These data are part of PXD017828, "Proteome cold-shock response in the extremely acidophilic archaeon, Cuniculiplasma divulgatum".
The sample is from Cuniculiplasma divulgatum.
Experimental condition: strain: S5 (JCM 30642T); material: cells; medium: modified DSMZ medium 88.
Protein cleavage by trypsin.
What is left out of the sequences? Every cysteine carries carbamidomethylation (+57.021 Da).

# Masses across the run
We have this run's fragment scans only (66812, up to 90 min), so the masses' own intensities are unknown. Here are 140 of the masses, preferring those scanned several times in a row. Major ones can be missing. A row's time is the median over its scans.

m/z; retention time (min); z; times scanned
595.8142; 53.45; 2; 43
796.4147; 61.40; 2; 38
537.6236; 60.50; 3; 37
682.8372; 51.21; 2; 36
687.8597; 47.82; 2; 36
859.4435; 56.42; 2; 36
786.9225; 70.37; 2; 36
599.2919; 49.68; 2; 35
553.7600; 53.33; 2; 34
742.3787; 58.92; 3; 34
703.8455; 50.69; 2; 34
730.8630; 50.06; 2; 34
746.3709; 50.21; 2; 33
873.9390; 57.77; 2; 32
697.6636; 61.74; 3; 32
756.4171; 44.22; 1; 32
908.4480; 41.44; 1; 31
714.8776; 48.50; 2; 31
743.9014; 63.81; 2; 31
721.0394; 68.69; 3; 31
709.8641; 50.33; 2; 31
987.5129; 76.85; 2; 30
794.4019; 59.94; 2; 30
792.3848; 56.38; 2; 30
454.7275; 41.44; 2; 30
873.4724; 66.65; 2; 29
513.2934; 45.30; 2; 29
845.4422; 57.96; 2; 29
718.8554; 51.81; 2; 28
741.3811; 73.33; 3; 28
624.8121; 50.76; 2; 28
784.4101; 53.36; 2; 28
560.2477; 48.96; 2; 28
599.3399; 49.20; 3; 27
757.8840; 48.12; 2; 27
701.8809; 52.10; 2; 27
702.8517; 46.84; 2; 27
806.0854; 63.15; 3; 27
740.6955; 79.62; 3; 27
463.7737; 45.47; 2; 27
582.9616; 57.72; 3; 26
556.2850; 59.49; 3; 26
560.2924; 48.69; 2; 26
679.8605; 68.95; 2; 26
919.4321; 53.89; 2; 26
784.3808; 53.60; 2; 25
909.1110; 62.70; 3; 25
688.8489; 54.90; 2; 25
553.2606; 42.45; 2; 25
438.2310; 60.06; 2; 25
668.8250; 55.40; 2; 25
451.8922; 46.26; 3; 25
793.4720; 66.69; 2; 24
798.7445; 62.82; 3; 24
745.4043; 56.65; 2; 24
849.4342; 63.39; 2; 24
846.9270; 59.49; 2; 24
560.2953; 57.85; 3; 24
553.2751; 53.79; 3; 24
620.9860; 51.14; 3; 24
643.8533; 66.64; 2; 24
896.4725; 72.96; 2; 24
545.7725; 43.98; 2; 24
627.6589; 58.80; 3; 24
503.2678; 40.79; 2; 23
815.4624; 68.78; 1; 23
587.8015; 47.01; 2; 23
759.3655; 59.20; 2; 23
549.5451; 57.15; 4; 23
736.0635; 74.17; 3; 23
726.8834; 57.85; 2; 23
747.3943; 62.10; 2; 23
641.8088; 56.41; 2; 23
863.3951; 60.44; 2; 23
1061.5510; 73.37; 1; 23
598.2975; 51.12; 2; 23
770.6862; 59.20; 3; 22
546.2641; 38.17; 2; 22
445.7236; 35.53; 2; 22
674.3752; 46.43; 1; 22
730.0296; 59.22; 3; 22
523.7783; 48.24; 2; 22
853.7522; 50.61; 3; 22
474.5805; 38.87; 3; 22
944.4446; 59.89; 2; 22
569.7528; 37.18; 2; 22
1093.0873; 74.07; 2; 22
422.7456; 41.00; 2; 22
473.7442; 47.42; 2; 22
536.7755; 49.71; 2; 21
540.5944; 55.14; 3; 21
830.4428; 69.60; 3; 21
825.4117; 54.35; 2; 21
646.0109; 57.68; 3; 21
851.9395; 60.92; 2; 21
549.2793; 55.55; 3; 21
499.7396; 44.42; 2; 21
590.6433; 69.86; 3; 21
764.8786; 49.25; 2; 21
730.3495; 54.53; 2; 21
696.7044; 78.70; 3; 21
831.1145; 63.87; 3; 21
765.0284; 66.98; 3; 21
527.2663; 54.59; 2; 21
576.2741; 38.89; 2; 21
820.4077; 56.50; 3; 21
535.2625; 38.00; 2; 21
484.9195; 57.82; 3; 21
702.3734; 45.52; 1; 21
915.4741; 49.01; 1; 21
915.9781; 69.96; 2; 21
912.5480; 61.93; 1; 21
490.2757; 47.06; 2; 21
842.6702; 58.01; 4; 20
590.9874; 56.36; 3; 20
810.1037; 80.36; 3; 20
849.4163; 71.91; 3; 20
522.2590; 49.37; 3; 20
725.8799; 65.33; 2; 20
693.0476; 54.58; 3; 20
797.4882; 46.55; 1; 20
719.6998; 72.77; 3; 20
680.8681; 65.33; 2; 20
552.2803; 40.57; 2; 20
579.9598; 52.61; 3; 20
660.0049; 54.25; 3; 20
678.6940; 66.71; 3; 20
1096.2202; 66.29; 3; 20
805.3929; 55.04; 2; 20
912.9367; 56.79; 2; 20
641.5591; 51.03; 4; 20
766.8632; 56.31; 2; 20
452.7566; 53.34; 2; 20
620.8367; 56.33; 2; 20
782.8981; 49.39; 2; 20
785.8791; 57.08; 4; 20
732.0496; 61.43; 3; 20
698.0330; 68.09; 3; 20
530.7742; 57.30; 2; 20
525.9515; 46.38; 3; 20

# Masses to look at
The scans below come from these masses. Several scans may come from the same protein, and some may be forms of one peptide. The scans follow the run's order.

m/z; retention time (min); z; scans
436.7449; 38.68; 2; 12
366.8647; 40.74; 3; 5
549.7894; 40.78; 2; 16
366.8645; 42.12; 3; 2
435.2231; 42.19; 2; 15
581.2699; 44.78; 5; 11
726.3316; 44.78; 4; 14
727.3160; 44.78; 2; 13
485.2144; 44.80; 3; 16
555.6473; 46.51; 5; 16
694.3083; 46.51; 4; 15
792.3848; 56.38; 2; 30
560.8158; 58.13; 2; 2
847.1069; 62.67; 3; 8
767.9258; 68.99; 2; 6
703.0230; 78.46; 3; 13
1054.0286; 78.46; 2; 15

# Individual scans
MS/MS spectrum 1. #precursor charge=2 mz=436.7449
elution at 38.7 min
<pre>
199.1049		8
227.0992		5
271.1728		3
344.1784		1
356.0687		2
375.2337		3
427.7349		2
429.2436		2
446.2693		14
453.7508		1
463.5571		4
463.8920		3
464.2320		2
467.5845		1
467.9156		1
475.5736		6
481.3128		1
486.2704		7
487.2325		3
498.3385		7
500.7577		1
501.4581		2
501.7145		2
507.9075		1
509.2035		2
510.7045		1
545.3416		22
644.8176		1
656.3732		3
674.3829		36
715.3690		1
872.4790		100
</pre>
Peptide call: TPEVASIR (99%)
Annotated peaks: 199.10 b2 | 271.17 y2-NH3 | 375.23 y3 | 427.73 precursor-H2O^2 | 429.24 y4-NH3 | 446.27 y4 | 545.34 y5 | 656.37 y6-H2O | 674.38 y6 | 872.48 precursor

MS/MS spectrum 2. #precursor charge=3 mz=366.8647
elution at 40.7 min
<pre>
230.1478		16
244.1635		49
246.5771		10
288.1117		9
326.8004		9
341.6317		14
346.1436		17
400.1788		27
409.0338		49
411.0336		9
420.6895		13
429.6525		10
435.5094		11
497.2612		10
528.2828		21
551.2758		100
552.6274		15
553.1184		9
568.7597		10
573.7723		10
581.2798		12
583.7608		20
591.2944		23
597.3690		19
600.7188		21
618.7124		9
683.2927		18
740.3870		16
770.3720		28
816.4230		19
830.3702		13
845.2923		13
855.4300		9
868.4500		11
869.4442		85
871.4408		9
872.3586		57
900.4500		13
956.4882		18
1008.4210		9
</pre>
Peptide call: TKVESFYPK (90%)
Annotated peaks: 230.15 b2 | 244.16 y2 | 770.37 y6 | 855.43 b7 | 869.44 y7

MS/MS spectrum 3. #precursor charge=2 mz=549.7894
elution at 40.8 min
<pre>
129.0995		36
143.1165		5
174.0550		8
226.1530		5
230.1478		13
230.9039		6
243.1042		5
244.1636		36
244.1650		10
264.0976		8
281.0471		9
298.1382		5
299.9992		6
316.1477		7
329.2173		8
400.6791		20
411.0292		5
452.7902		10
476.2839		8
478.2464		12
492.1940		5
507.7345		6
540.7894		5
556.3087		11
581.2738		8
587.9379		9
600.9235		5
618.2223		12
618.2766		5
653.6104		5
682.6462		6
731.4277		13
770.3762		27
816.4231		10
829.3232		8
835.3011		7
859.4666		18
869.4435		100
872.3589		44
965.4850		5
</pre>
The same neutral mass as scan 2, at another charge and at about the same time. Recurring here: scan 2's b2, y2, y6 and y7.
Peptide call: TKVESFYPK (90%)
Annotated peaks: 226.15 y2-H2O | 230.15 b2 | 244.17 y2 | 298.14 internal VES-H2O | 316.15 internal VES | 329.22 b3 | 540.79 precursor-H2O^2 | 770.38 y6 | 869.44 y7

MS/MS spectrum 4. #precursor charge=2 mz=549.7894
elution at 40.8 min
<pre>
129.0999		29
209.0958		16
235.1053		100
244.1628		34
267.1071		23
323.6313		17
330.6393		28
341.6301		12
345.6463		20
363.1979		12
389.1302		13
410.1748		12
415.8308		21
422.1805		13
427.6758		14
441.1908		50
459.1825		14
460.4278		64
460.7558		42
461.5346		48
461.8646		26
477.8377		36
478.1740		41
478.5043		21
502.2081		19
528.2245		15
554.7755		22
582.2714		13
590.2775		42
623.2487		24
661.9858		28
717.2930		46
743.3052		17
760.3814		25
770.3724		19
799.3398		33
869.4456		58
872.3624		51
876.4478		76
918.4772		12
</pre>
The same precursor as scan 3 and at about the same time. The peaks in common include scan 3's y2, y6 and y7.
Peptide call: TKVESFYPK (90%)
Annotated peaks: 244.16 y2 | 770.37 y6 | 869.45 y7

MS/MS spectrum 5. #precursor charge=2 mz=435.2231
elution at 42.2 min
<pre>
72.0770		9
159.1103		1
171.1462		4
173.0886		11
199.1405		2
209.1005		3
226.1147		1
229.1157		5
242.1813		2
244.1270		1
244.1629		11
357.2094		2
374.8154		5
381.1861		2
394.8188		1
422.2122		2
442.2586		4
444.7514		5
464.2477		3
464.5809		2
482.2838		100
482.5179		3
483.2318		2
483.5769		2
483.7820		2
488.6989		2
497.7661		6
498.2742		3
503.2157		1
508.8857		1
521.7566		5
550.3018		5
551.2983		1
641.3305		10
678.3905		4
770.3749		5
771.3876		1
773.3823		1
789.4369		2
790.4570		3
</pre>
Peptide call: VESFYPK (90%)
Annotated peaks: 229.12 b2 | 244.16 y2 | 641.33 y5 | 770.37 y6

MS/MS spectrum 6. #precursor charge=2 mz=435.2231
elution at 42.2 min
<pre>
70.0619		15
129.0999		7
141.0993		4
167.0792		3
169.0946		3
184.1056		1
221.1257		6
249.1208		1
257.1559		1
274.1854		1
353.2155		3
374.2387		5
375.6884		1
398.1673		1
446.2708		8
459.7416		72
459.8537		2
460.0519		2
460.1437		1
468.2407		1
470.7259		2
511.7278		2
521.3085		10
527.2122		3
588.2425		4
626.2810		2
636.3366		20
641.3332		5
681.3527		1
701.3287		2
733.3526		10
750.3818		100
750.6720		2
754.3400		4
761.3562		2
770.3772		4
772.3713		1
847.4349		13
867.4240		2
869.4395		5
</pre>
Peptide call: VESFYPK (90%)
Annotated peaks: 626.28 b5 | 641.33 y5 | 770.38 y6 | 869.44 precursor

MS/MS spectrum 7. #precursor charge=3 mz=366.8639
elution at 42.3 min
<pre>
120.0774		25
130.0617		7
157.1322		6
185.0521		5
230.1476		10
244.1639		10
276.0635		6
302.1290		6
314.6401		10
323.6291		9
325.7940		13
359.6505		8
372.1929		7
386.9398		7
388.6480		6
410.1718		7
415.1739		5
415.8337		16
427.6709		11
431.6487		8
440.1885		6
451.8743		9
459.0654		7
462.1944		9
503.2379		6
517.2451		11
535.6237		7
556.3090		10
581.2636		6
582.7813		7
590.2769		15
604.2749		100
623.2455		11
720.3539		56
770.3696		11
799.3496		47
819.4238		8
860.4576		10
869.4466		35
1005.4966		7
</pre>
Same precursor as scan 2, but 2 min later. Shared peaks include that scan's b2, y2, y6 and y7.
Peptide call: TKVESFYPK (90%)
Annotated peaks: 230.15 b2 | 244.16 y2 | 770.37 y6 | 869.45 y7

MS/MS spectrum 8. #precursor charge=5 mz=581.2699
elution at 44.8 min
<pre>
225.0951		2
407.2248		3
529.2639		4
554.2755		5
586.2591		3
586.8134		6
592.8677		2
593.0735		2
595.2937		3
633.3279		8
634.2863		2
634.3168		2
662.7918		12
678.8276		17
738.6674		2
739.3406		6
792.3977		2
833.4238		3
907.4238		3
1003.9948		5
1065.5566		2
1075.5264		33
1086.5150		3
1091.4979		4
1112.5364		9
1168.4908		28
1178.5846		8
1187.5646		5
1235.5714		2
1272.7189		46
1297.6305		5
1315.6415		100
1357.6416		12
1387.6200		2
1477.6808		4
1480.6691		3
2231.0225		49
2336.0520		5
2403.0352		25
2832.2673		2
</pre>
Peptide call: AGDQELHICACGLSGNKPYCDGSHKK (60%)
Annotated peaks: 739.34 y13^2 | 1091.50 y9 | 1315.64 y11-H2O | 1387.62 y24^2 | 1477.68 y13

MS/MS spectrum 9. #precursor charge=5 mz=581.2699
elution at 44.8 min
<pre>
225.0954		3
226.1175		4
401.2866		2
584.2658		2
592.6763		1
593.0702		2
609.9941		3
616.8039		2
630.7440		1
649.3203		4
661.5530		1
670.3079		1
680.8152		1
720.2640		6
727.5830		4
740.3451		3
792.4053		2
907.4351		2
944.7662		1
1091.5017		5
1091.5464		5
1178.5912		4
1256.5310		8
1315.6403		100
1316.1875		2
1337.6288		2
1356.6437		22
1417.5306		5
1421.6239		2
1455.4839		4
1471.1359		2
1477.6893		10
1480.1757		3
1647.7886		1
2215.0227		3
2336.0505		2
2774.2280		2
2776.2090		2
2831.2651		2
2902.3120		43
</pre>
Peptide call: AGDQELHICACGLSGNKPYCDGSHKK (60%)
Annotated peaks: 1091.50 y9 | 1315.64 y11-H2O | 1477.69 y13 | 1647.79 y15 | 2774.23 y24 | 2831.27 y25 | 2902.31 precursor

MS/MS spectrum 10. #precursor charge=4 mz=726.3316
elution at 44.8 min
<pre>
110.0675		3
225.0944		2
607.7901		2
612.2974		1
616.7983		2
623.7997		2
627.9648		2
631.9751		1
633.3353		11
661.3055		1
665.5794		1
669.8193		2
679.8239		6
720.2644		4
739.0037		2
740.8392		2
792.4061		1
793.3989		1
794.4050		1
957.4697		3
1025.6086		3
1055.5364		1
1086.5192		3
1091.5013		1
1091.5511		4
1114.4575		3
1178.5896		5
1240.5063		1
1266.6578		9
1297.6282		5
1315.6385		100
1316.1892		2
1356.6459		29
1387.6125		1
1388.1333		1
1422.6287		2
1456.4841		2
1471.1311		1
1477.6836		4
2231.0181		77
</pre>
Peptide call: AGDQELHICACGLSGNKPYCDGSHKK (60%)
Annotated peaks: 1091.50 y9 | 1315.64 y11-H2O | 1387.61 y24^2 | 1477.68 y13

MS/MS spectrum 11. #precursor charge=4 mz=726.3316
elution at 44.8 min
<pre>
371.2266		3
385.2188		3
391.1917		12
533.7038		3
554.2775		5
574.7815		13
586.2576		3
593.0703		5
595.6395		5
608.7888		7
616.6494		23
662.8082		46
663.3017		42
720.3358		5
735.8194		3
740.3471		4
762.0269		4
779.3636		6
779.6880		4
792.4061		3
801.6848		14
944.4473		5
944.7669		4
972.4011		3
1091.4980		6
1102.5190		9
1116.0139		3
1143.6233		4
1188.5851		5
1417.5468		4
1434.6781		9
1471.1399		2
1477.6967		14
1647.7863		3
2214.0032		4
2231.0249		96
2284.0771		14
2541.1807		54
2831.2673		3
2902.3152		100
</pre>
Peptide call: AGDQELHICACGLSGNKPYCDGSHKK (60%)
Annotated peaks: 1091.50 y9 | 1477.70 y13 | 1647.79 y15 | 2831.27 y25 | 2902.32 precursor

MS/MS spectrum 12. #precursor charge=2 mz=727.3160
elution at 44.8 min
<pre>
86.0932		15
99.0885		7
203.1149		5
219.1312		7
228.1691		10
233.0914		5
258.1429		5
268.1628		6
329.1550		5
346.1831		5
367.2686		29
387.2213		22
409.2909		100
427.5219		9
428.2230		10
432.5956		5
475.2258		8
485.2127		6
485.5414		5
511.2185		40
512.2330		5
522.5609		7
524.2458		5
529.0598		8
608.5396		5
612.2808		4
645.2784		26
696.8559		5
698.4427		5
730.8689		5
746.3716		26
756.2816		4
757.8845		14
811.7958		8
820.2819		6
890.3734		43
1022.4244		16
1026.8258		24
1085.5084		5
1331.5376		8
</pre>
Peptide call: EGVFMYDHEGNR (90%)
Annotated peaks: 258.14 a3 | 329.16 y3-NH3 | 346.18 y3 | 475.23 y4 | 612.28 y5 | 890.37 y7

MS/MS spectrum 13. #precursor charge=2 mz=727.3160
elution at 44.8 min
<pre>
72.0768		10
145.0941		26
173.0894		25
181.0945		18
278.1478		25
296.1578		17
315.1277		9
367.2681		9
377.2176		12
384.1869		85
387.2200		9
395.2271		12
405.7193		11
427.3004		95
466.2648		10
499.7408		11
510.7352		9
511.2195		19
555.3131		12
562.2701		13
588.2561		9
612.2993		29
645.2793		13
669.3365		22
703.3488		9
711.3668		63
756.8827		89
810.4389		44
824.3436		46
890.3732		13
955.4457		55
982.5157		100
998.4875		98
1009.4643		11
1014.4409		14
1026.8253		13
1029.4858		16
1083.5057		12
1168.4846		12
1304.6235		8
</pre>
Peptide call: EGVFMYDHEGNR (90%)
Annotated peaks: 511.22 y8^2 | 824.34 b7-H2O | 890.37 y7 | 1168.48 y9

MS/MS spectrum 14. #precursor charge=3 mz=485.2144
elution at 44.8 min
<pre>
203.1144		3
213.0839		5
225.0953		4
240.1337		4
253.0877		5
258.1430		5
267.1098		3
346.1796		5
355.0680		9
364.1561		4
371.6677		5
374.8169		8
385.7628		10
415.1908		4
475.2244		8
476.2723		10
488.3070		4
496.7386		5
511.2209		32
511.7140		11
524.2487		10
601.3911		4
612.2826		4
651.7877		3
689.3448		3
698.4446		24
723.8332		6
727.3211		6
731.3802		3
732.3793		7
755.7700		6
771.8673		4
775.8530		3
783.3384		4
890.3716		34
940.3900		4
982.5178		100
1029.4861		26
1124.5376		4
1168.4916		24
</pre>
Same neutral mass as scan 12, in a different charge state and at about the same time. Shared peaks include scan 12's y3, y4, y5 and y7.
Peptide call: EGVFMYDHEGNR (90%)
Annotated peaks: 258.14 a3 | 346.18 y3 | 364.16 y6^2 | 415.19 b4-H2O | 475.22 y4 | 511.22 y8^2 | 612.28 y5 | 727.32 b6 | 890.37 y7 | 1168.49 y9

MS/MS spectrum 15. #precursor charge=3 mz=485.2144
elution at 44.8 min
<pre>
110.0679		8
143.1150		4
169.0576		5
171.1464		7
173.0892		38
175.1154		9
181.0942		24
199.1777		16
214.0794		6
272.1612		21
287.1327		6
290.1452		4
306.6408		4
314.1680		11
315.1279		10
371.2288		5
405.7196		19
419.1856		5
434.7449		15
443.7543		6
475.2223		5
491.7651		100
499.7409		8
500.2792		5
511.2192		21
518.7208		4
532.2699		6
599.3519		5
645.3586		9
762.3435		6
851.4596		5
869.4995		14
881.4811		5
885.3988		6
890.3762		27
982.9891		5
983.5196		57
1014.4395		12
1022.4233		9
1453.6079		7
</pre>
The same precursor as scan 14 and at about the same time. The peaks in common include that scan's y4, y7 and y8^2.
Peptide call: EGVFMYDHEGNR (90%)
Annotated peaks: 169.06 b2-H2O | 306.64 y5^2 | 475.22 y4 | 511.22 y8^2 | 890.38 y7 | 1453.61 precursor

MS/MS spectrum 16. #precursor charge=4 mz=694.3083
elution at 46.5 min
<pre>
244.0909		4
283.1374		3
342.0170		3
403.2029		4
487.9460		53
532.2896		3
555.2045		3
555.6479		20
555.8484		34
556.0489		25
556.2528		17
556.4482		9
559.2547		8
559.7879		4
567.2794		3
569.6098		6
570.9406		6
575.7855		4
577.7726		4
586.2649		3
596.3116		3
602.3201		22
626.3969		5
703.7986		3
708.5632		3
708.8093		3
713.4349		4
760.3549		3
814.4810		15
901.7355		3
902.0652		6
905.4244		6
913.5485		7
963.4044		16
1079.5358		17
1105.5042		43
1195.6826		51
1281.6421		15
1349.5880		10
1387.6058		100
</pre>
Peptide call: AGDQELHICACGLSGNKPYCDGSHK (60%)
Annotated peaks: 244.09 b3 | 760.35 y14^2 | 901.74 y24^3 | 902.07 y24^3 isotope | 963.40 y8 | 1349.59 y12 | 1387.61 precursor^2

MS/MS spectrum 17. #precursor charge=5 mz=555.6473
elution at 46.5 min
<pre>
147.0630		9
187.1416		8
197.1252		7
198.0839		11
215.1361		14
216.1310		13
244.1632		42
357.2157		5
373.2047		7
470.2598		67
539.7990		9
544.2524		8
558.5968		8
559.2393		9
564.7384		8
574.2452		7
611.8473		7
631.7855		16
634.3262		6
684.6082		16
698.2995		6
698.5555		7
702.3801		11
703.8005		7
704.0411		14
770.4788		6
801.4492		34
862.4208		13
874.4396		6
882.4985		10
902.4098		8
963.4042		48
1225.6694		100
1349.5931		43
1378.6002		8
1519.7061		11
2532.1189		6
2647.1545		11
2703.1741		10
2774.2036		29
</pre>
Peptide call: AGDQELHICACGLSGNKPYCDGSHK (60%)
Annotated peaks: 631.79 y11^2 | 963.40 y8 | 1349.59 y12 | 1519.71 y14 | 2703.17 y24 | 2774.20 precursor

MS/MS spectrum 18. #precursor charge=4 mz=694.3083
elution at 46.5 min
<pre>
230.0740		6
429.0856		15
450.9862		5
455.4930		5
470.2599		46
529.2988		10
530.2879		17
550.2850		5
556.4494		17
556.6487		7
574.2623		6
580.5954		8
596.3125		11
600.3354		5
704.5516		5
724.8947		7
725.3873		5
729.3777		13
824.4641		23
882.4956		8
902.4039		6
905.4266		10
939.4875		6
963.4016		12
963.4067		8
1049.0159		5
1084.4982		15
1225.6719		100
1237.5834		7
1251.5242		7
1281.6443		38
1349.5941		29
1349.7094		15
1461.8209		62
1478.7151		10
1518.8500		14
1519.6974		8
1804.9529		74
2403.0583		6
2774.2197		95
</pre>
Peptide call: AGDQELHICACGLSGNKPYCDGSHK (60%)
Annotated peaks: 963.40 y8 | 1349.59 y12 | 1519.70 y14 | 2403.06 y21 | 2774.22 precursor

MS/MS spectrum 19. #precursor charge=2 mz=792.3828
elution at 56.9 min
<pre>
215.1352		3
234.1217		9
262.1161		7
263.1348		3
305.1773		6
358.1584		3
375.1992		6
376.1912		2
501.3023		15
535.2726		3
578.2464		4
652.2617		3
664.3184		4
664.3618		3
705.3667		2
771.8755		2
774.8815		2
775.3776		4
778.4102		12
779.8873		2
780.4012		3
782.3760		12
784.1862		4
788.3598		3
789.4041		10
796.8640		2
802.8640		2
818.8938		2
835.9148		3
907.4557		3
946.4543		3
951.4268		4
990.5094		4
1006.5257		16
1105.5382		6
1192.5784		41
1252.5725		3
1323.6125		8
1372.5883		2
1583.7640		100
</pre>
Peptide call: LFDSDPSGVINEYK (60%)
Annotated peaks: 376.19 b3 | 578.25 b5 | 1006.53 y9 | 1323.61 y12 | 1583.76 precursor

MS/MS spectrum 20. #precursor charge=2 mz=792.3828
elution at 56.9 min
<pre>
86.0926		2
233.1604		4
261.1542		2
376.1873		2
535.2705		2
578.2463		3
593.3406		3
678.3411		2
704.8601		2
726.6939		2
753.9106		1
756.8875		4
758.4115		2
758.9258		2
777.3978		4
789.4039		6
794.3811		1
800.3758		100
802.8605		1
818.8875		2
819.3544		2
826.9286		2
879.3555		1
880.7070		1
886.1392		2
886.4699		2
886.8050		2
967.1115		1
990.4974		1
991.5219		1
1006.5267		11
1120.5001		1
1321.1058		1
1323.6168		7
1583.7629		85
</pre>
Peptide call: LFDSDPSGVINEYK (90%)
Annotated peaks: 376.19 b3 | 578.25 b5 | 819.35 b8 | 1006.53 y9 | 1323.62 y12 | 1583.76 precursor

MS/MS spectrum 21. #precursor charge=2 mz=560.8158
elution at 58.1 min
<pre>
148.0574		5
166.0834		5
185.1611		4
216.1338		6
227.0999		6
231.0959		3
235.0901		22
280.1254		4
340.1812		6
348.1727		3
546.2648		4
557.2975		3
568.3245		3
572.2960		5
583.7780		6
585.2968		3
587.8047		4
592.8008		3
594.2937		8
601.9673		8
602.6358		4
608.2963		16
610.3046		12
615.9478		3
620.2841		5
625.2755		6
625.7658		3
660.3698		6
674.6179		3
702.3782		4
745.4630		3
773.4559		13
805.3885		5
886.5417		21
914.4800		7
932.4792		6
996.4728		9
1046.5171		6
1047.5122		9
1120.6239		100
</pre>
Peptide call: FKDGVLLISE (60%)
Annotated peaks: 235.09 y2 | 348.17 y3 | 660.37 b6 | 745.46 a7 | 773.46 b7 | 886.54 b8 | 1120.62 precursor

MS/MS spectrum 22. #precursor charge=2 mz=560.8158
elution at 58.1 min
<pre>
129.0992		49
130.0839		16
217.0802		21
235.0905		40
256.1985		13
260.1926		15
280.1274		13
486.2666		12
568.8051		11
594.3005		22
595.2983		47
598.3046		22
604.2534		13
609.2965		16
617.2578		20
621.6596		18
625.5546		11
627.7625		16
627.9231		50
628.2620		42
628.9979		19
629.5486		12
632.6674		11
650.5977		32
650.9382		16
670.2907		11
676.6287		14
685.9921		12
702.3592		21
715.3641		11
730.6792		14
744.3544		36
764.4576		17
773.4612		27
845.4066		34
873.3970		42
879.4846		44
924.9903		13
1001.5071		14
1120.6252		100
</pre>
Peptide call: FKDGVLLISE (50%)
Annotated peaks: 217.08 y2-H2O | 235.09 y2 | 773.46 b7 | 1120.63 precursor

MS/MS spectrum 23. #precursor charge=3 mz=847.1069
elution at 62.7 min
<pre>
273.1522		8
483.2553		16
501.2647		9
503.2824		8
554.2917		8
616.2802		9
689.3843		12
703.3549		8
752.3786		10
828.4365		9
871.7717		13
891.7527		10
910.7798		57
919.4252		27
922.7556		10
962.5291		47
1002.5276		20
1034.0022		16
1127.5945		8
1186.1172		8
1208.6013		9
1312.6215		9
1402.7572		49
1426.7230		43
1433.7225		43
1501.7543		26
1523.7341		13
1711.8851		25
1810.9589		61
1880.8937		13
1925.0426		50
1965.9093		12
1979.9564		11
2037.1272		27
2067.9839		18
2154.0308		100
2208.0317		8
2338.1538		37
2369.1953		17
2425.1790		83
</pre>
Peptide call: unidentified

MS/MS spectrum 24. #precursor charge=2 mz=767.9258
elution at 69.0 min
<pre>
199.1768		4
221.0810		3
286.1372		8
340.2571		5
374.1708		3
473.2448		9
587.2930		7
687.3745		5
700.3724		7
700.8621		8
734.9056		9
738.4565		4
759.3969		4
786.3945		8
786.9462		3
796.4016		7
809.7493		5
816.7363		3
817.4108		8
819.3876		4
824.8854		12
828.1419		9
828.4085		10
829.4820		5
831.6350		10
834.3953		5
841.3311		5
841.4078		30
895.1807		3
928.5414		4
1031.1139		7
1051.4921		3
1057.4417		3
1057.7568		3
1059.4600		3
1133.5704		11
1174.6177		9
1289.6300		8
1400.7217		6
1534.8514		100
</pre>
Peptide call: VSYGSLVNIENLVK (60%)
Annotated peaks: 829.48 y7 | 928.54 y8 | 1534.85 precursor

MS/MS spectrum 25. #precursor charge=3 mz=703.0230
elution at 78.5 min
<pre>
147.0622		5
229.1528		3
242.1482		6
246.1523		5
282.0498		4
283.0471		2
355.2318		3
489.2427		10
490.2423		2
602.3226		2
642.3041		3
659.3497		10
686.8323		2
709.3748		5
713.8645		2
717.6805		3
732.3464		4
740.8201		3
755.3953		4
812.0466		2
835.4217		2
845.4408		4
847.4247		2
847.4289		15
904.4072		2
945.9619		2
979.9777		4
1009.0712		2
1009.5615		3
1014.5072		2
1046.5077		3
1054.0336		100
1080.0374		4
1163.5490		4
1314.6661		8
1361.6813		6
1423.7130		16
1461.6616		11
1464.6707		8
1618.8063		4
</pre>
Peptide call: IQLIDDFVGCVTSGLGADAR (99%)
Annotated peaks: 242.15 b2 | 246.15 y2 | 355.23 b3 | 489.24 y5 | 490.24 y5 isotope | 602.32 y6 | 659.35 y7 | 845.44 b7 | 847.43 y9 | 1054.03 precursor^2 | 1163.55 y12 | 1361.68 b12 | 1618.81 b15

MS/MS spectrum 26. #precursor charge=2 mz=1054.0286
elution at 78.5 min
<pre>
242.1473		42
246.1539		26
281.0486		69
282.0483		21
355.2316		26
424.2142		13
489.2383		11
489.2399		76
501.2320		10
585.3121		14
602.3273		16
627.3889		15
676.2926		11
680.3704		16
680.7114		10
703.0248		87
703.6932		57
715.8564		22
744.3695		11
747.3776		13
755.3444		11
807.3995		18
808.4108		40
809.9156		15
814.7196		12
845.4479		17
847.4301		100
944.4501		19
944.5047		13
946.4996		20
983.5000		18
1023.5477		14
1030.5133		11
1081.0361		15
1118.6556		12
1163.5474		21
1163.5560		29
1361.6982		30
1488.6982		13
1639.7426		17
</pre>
Same neutral mass as scan 25, at another charge and at about the same time. Recurring here: that scan's b3, b7, b12, y2, y5, y6, y9 and y12.
Peptide call: IQLIDDFVGCVTSGLGADAR (99%)
Annotated peaks: 242.15 b2 | 246.15 y2 | 355.23 b3 | 489.24 y5 | 602.33 y6 | 680.37 b6-H2O | 845.45 b7 | 847.43 y9 | 944.50 b8 | 946.50 y10 | 983.50 b9-H2O | 1163.55 y12 | 1361.70 b12 | 1488.70 b14-NH3 | 1639.74 y16

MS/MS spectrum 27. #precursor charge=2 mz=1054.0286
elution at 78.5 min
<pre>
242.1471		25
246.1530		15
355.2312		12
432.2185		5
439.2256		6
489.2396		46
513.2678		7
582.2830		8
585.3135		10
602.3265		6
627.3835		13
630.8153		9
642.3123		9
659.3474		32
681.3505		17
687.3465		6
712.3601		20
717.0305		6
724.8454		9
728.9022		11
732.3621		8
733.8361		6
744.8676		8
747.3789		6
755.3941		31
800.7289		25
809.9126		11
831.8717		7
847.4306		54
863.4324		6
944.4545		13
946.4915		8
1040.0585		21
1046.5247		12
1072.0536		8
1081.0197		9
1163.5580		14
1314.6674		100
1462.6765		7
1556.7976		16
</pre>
The same precursor as scan 26 and at about the same time. The peaks in common include scan 26's b2, b3, y2, y5, y6, y9, y10 and y12.
Peptide call: IQLIDDFVGCVTSGLGADAR (99%)
Annotated peaks: 242.15 b2 | 246.15 y2 | 355.23 b3 | 432.22 y4 | 489.24 y5 | 582.28 y12^2 | 602.33 y6 | 642.31 y7-NH3 | 659.35 y7 | 681.35 b6-NH3 | 847.43 y9 | 946.49 y10 | 1163.56 y12

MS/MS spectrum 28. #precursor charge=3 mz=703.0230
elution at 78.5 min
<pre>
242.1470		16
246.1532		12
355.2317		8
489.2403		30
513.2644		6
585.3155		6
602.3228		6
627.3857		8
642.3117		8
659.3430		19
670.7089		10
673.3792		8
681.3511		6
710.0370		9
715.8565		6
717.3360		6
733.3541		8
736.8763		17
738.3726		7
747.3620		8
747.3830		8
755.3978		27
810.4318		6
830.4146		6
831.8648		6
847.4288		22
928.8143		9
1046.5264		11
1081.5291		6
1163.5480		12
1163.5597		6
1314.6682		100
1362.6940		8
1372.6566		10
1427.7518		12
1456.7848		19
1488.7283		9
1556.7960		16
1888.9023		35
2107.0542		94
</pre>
The same precursor as scan 25 and at about the same time. Recurring here: scan 25's b2, b3, y2, y5, y6, y7, y9 and y12.
Peptide call: IQLIDDFVGCVTSGLGADAR (90%)
Annotated peaks: 242.15 b2 | 246.15 y2 | 355.23 b3 | 489.24 y5 | 602.32 y6 | 642.31 y7-NH3 | 659.34 y7 | 681.35 b6-NH3 | 830.41 y9-NH3 | 847.43 y9 | 1163.55 y12 | 1488.73 b14-NH3

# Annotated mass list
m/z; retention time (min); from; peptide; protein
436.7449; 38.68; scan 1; TPEVASIR; psmA
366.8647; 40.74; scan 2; TKVESFYPK; CDGSH-type zinc finger domain protein (A0A1N5SPP9)
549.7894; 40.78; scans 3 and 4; TKVESFYPK; CDGSH-type zinc finger domain protein (A0A1N5SPP9)
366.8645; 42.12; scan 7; TKVESFYPK; CDGSH-type zinc finger domain protein (A0A1N5SPP9)
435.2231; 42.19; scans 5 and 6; VESFYPK; CDGSH-type zinc finger domain protein (A0A1N5SPP9)
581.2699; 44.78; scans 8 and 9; AGDQELHICACGLSGNKPYCDGSHKK (uncertain); CDGSH-type zinc finger domain protein (A0A1N5SPP9), if the peptide is right
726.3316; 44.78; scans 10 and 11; AGDQELHICACGLSGNKPYCDGSHKK (uncertain); CDGSH-type zinc finger domain protein (A0A1N5SPP9), if the peptide is right
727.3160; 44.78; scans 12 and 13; EGVFMYDHEGNR; CDGSH-type zinc finger domain protein (A0A1N5SPP9)
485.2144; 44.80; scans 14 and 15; EGVFMYDHEGNR; CDGSH-type zinc finger domain protein (A0A1N5SPP9)
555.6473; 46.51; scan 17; AGDQELHICACGLSGNKPYCDGSHK (uncertain); CDGSH-type zinc finger domain protein (A0A1N5SPP9), if the peptide is right
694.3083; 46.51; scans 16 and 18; AGDQELHICACGLSGNKPYCDGSHK (uncertain); CDGSH-type zinc finger domain protein (A0A1N5SPP9), if the peptide is right
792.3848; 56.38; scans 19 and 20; LFDSDPSGVINEYK; psmA
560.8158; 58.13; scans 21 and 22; FKDGVLLISE (uncertain); psmA, if the peptide is right
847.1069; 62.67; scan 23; unlabelled; -
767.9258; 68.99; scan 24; VSYGSLVNIENLVK (uncertain); psmA, if the peptide is right
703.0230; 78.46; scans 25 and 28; IQLIDDFVGCVTSGLGADAR; psmA
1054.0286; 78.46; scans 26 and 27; IQLIDDFVGCVTSGLGADAR; psmA

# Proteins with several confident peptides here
- Scans 1, 20, 25, 26, 27 and 28: 3 peptides of Proteasome subunit alpha (psmA, A0A1N5SMB3). These scans cover residues 67-86, 148-161 and 209-216 of its 234 residues. Scans 19, 21, 22 and 24 may belong here too.
- Scans 2, 3, 4, 5, 6, 7, 12, 13, 14 and 15: 3 peptides of CDGSH-type zinc finger domain protein (CPM_0280, A0A1N5SPP9). These scans cover residues 48-68 of its 69 residues. Scans 8, 9, 10, 11, 16, 17 and 18 may belong here too.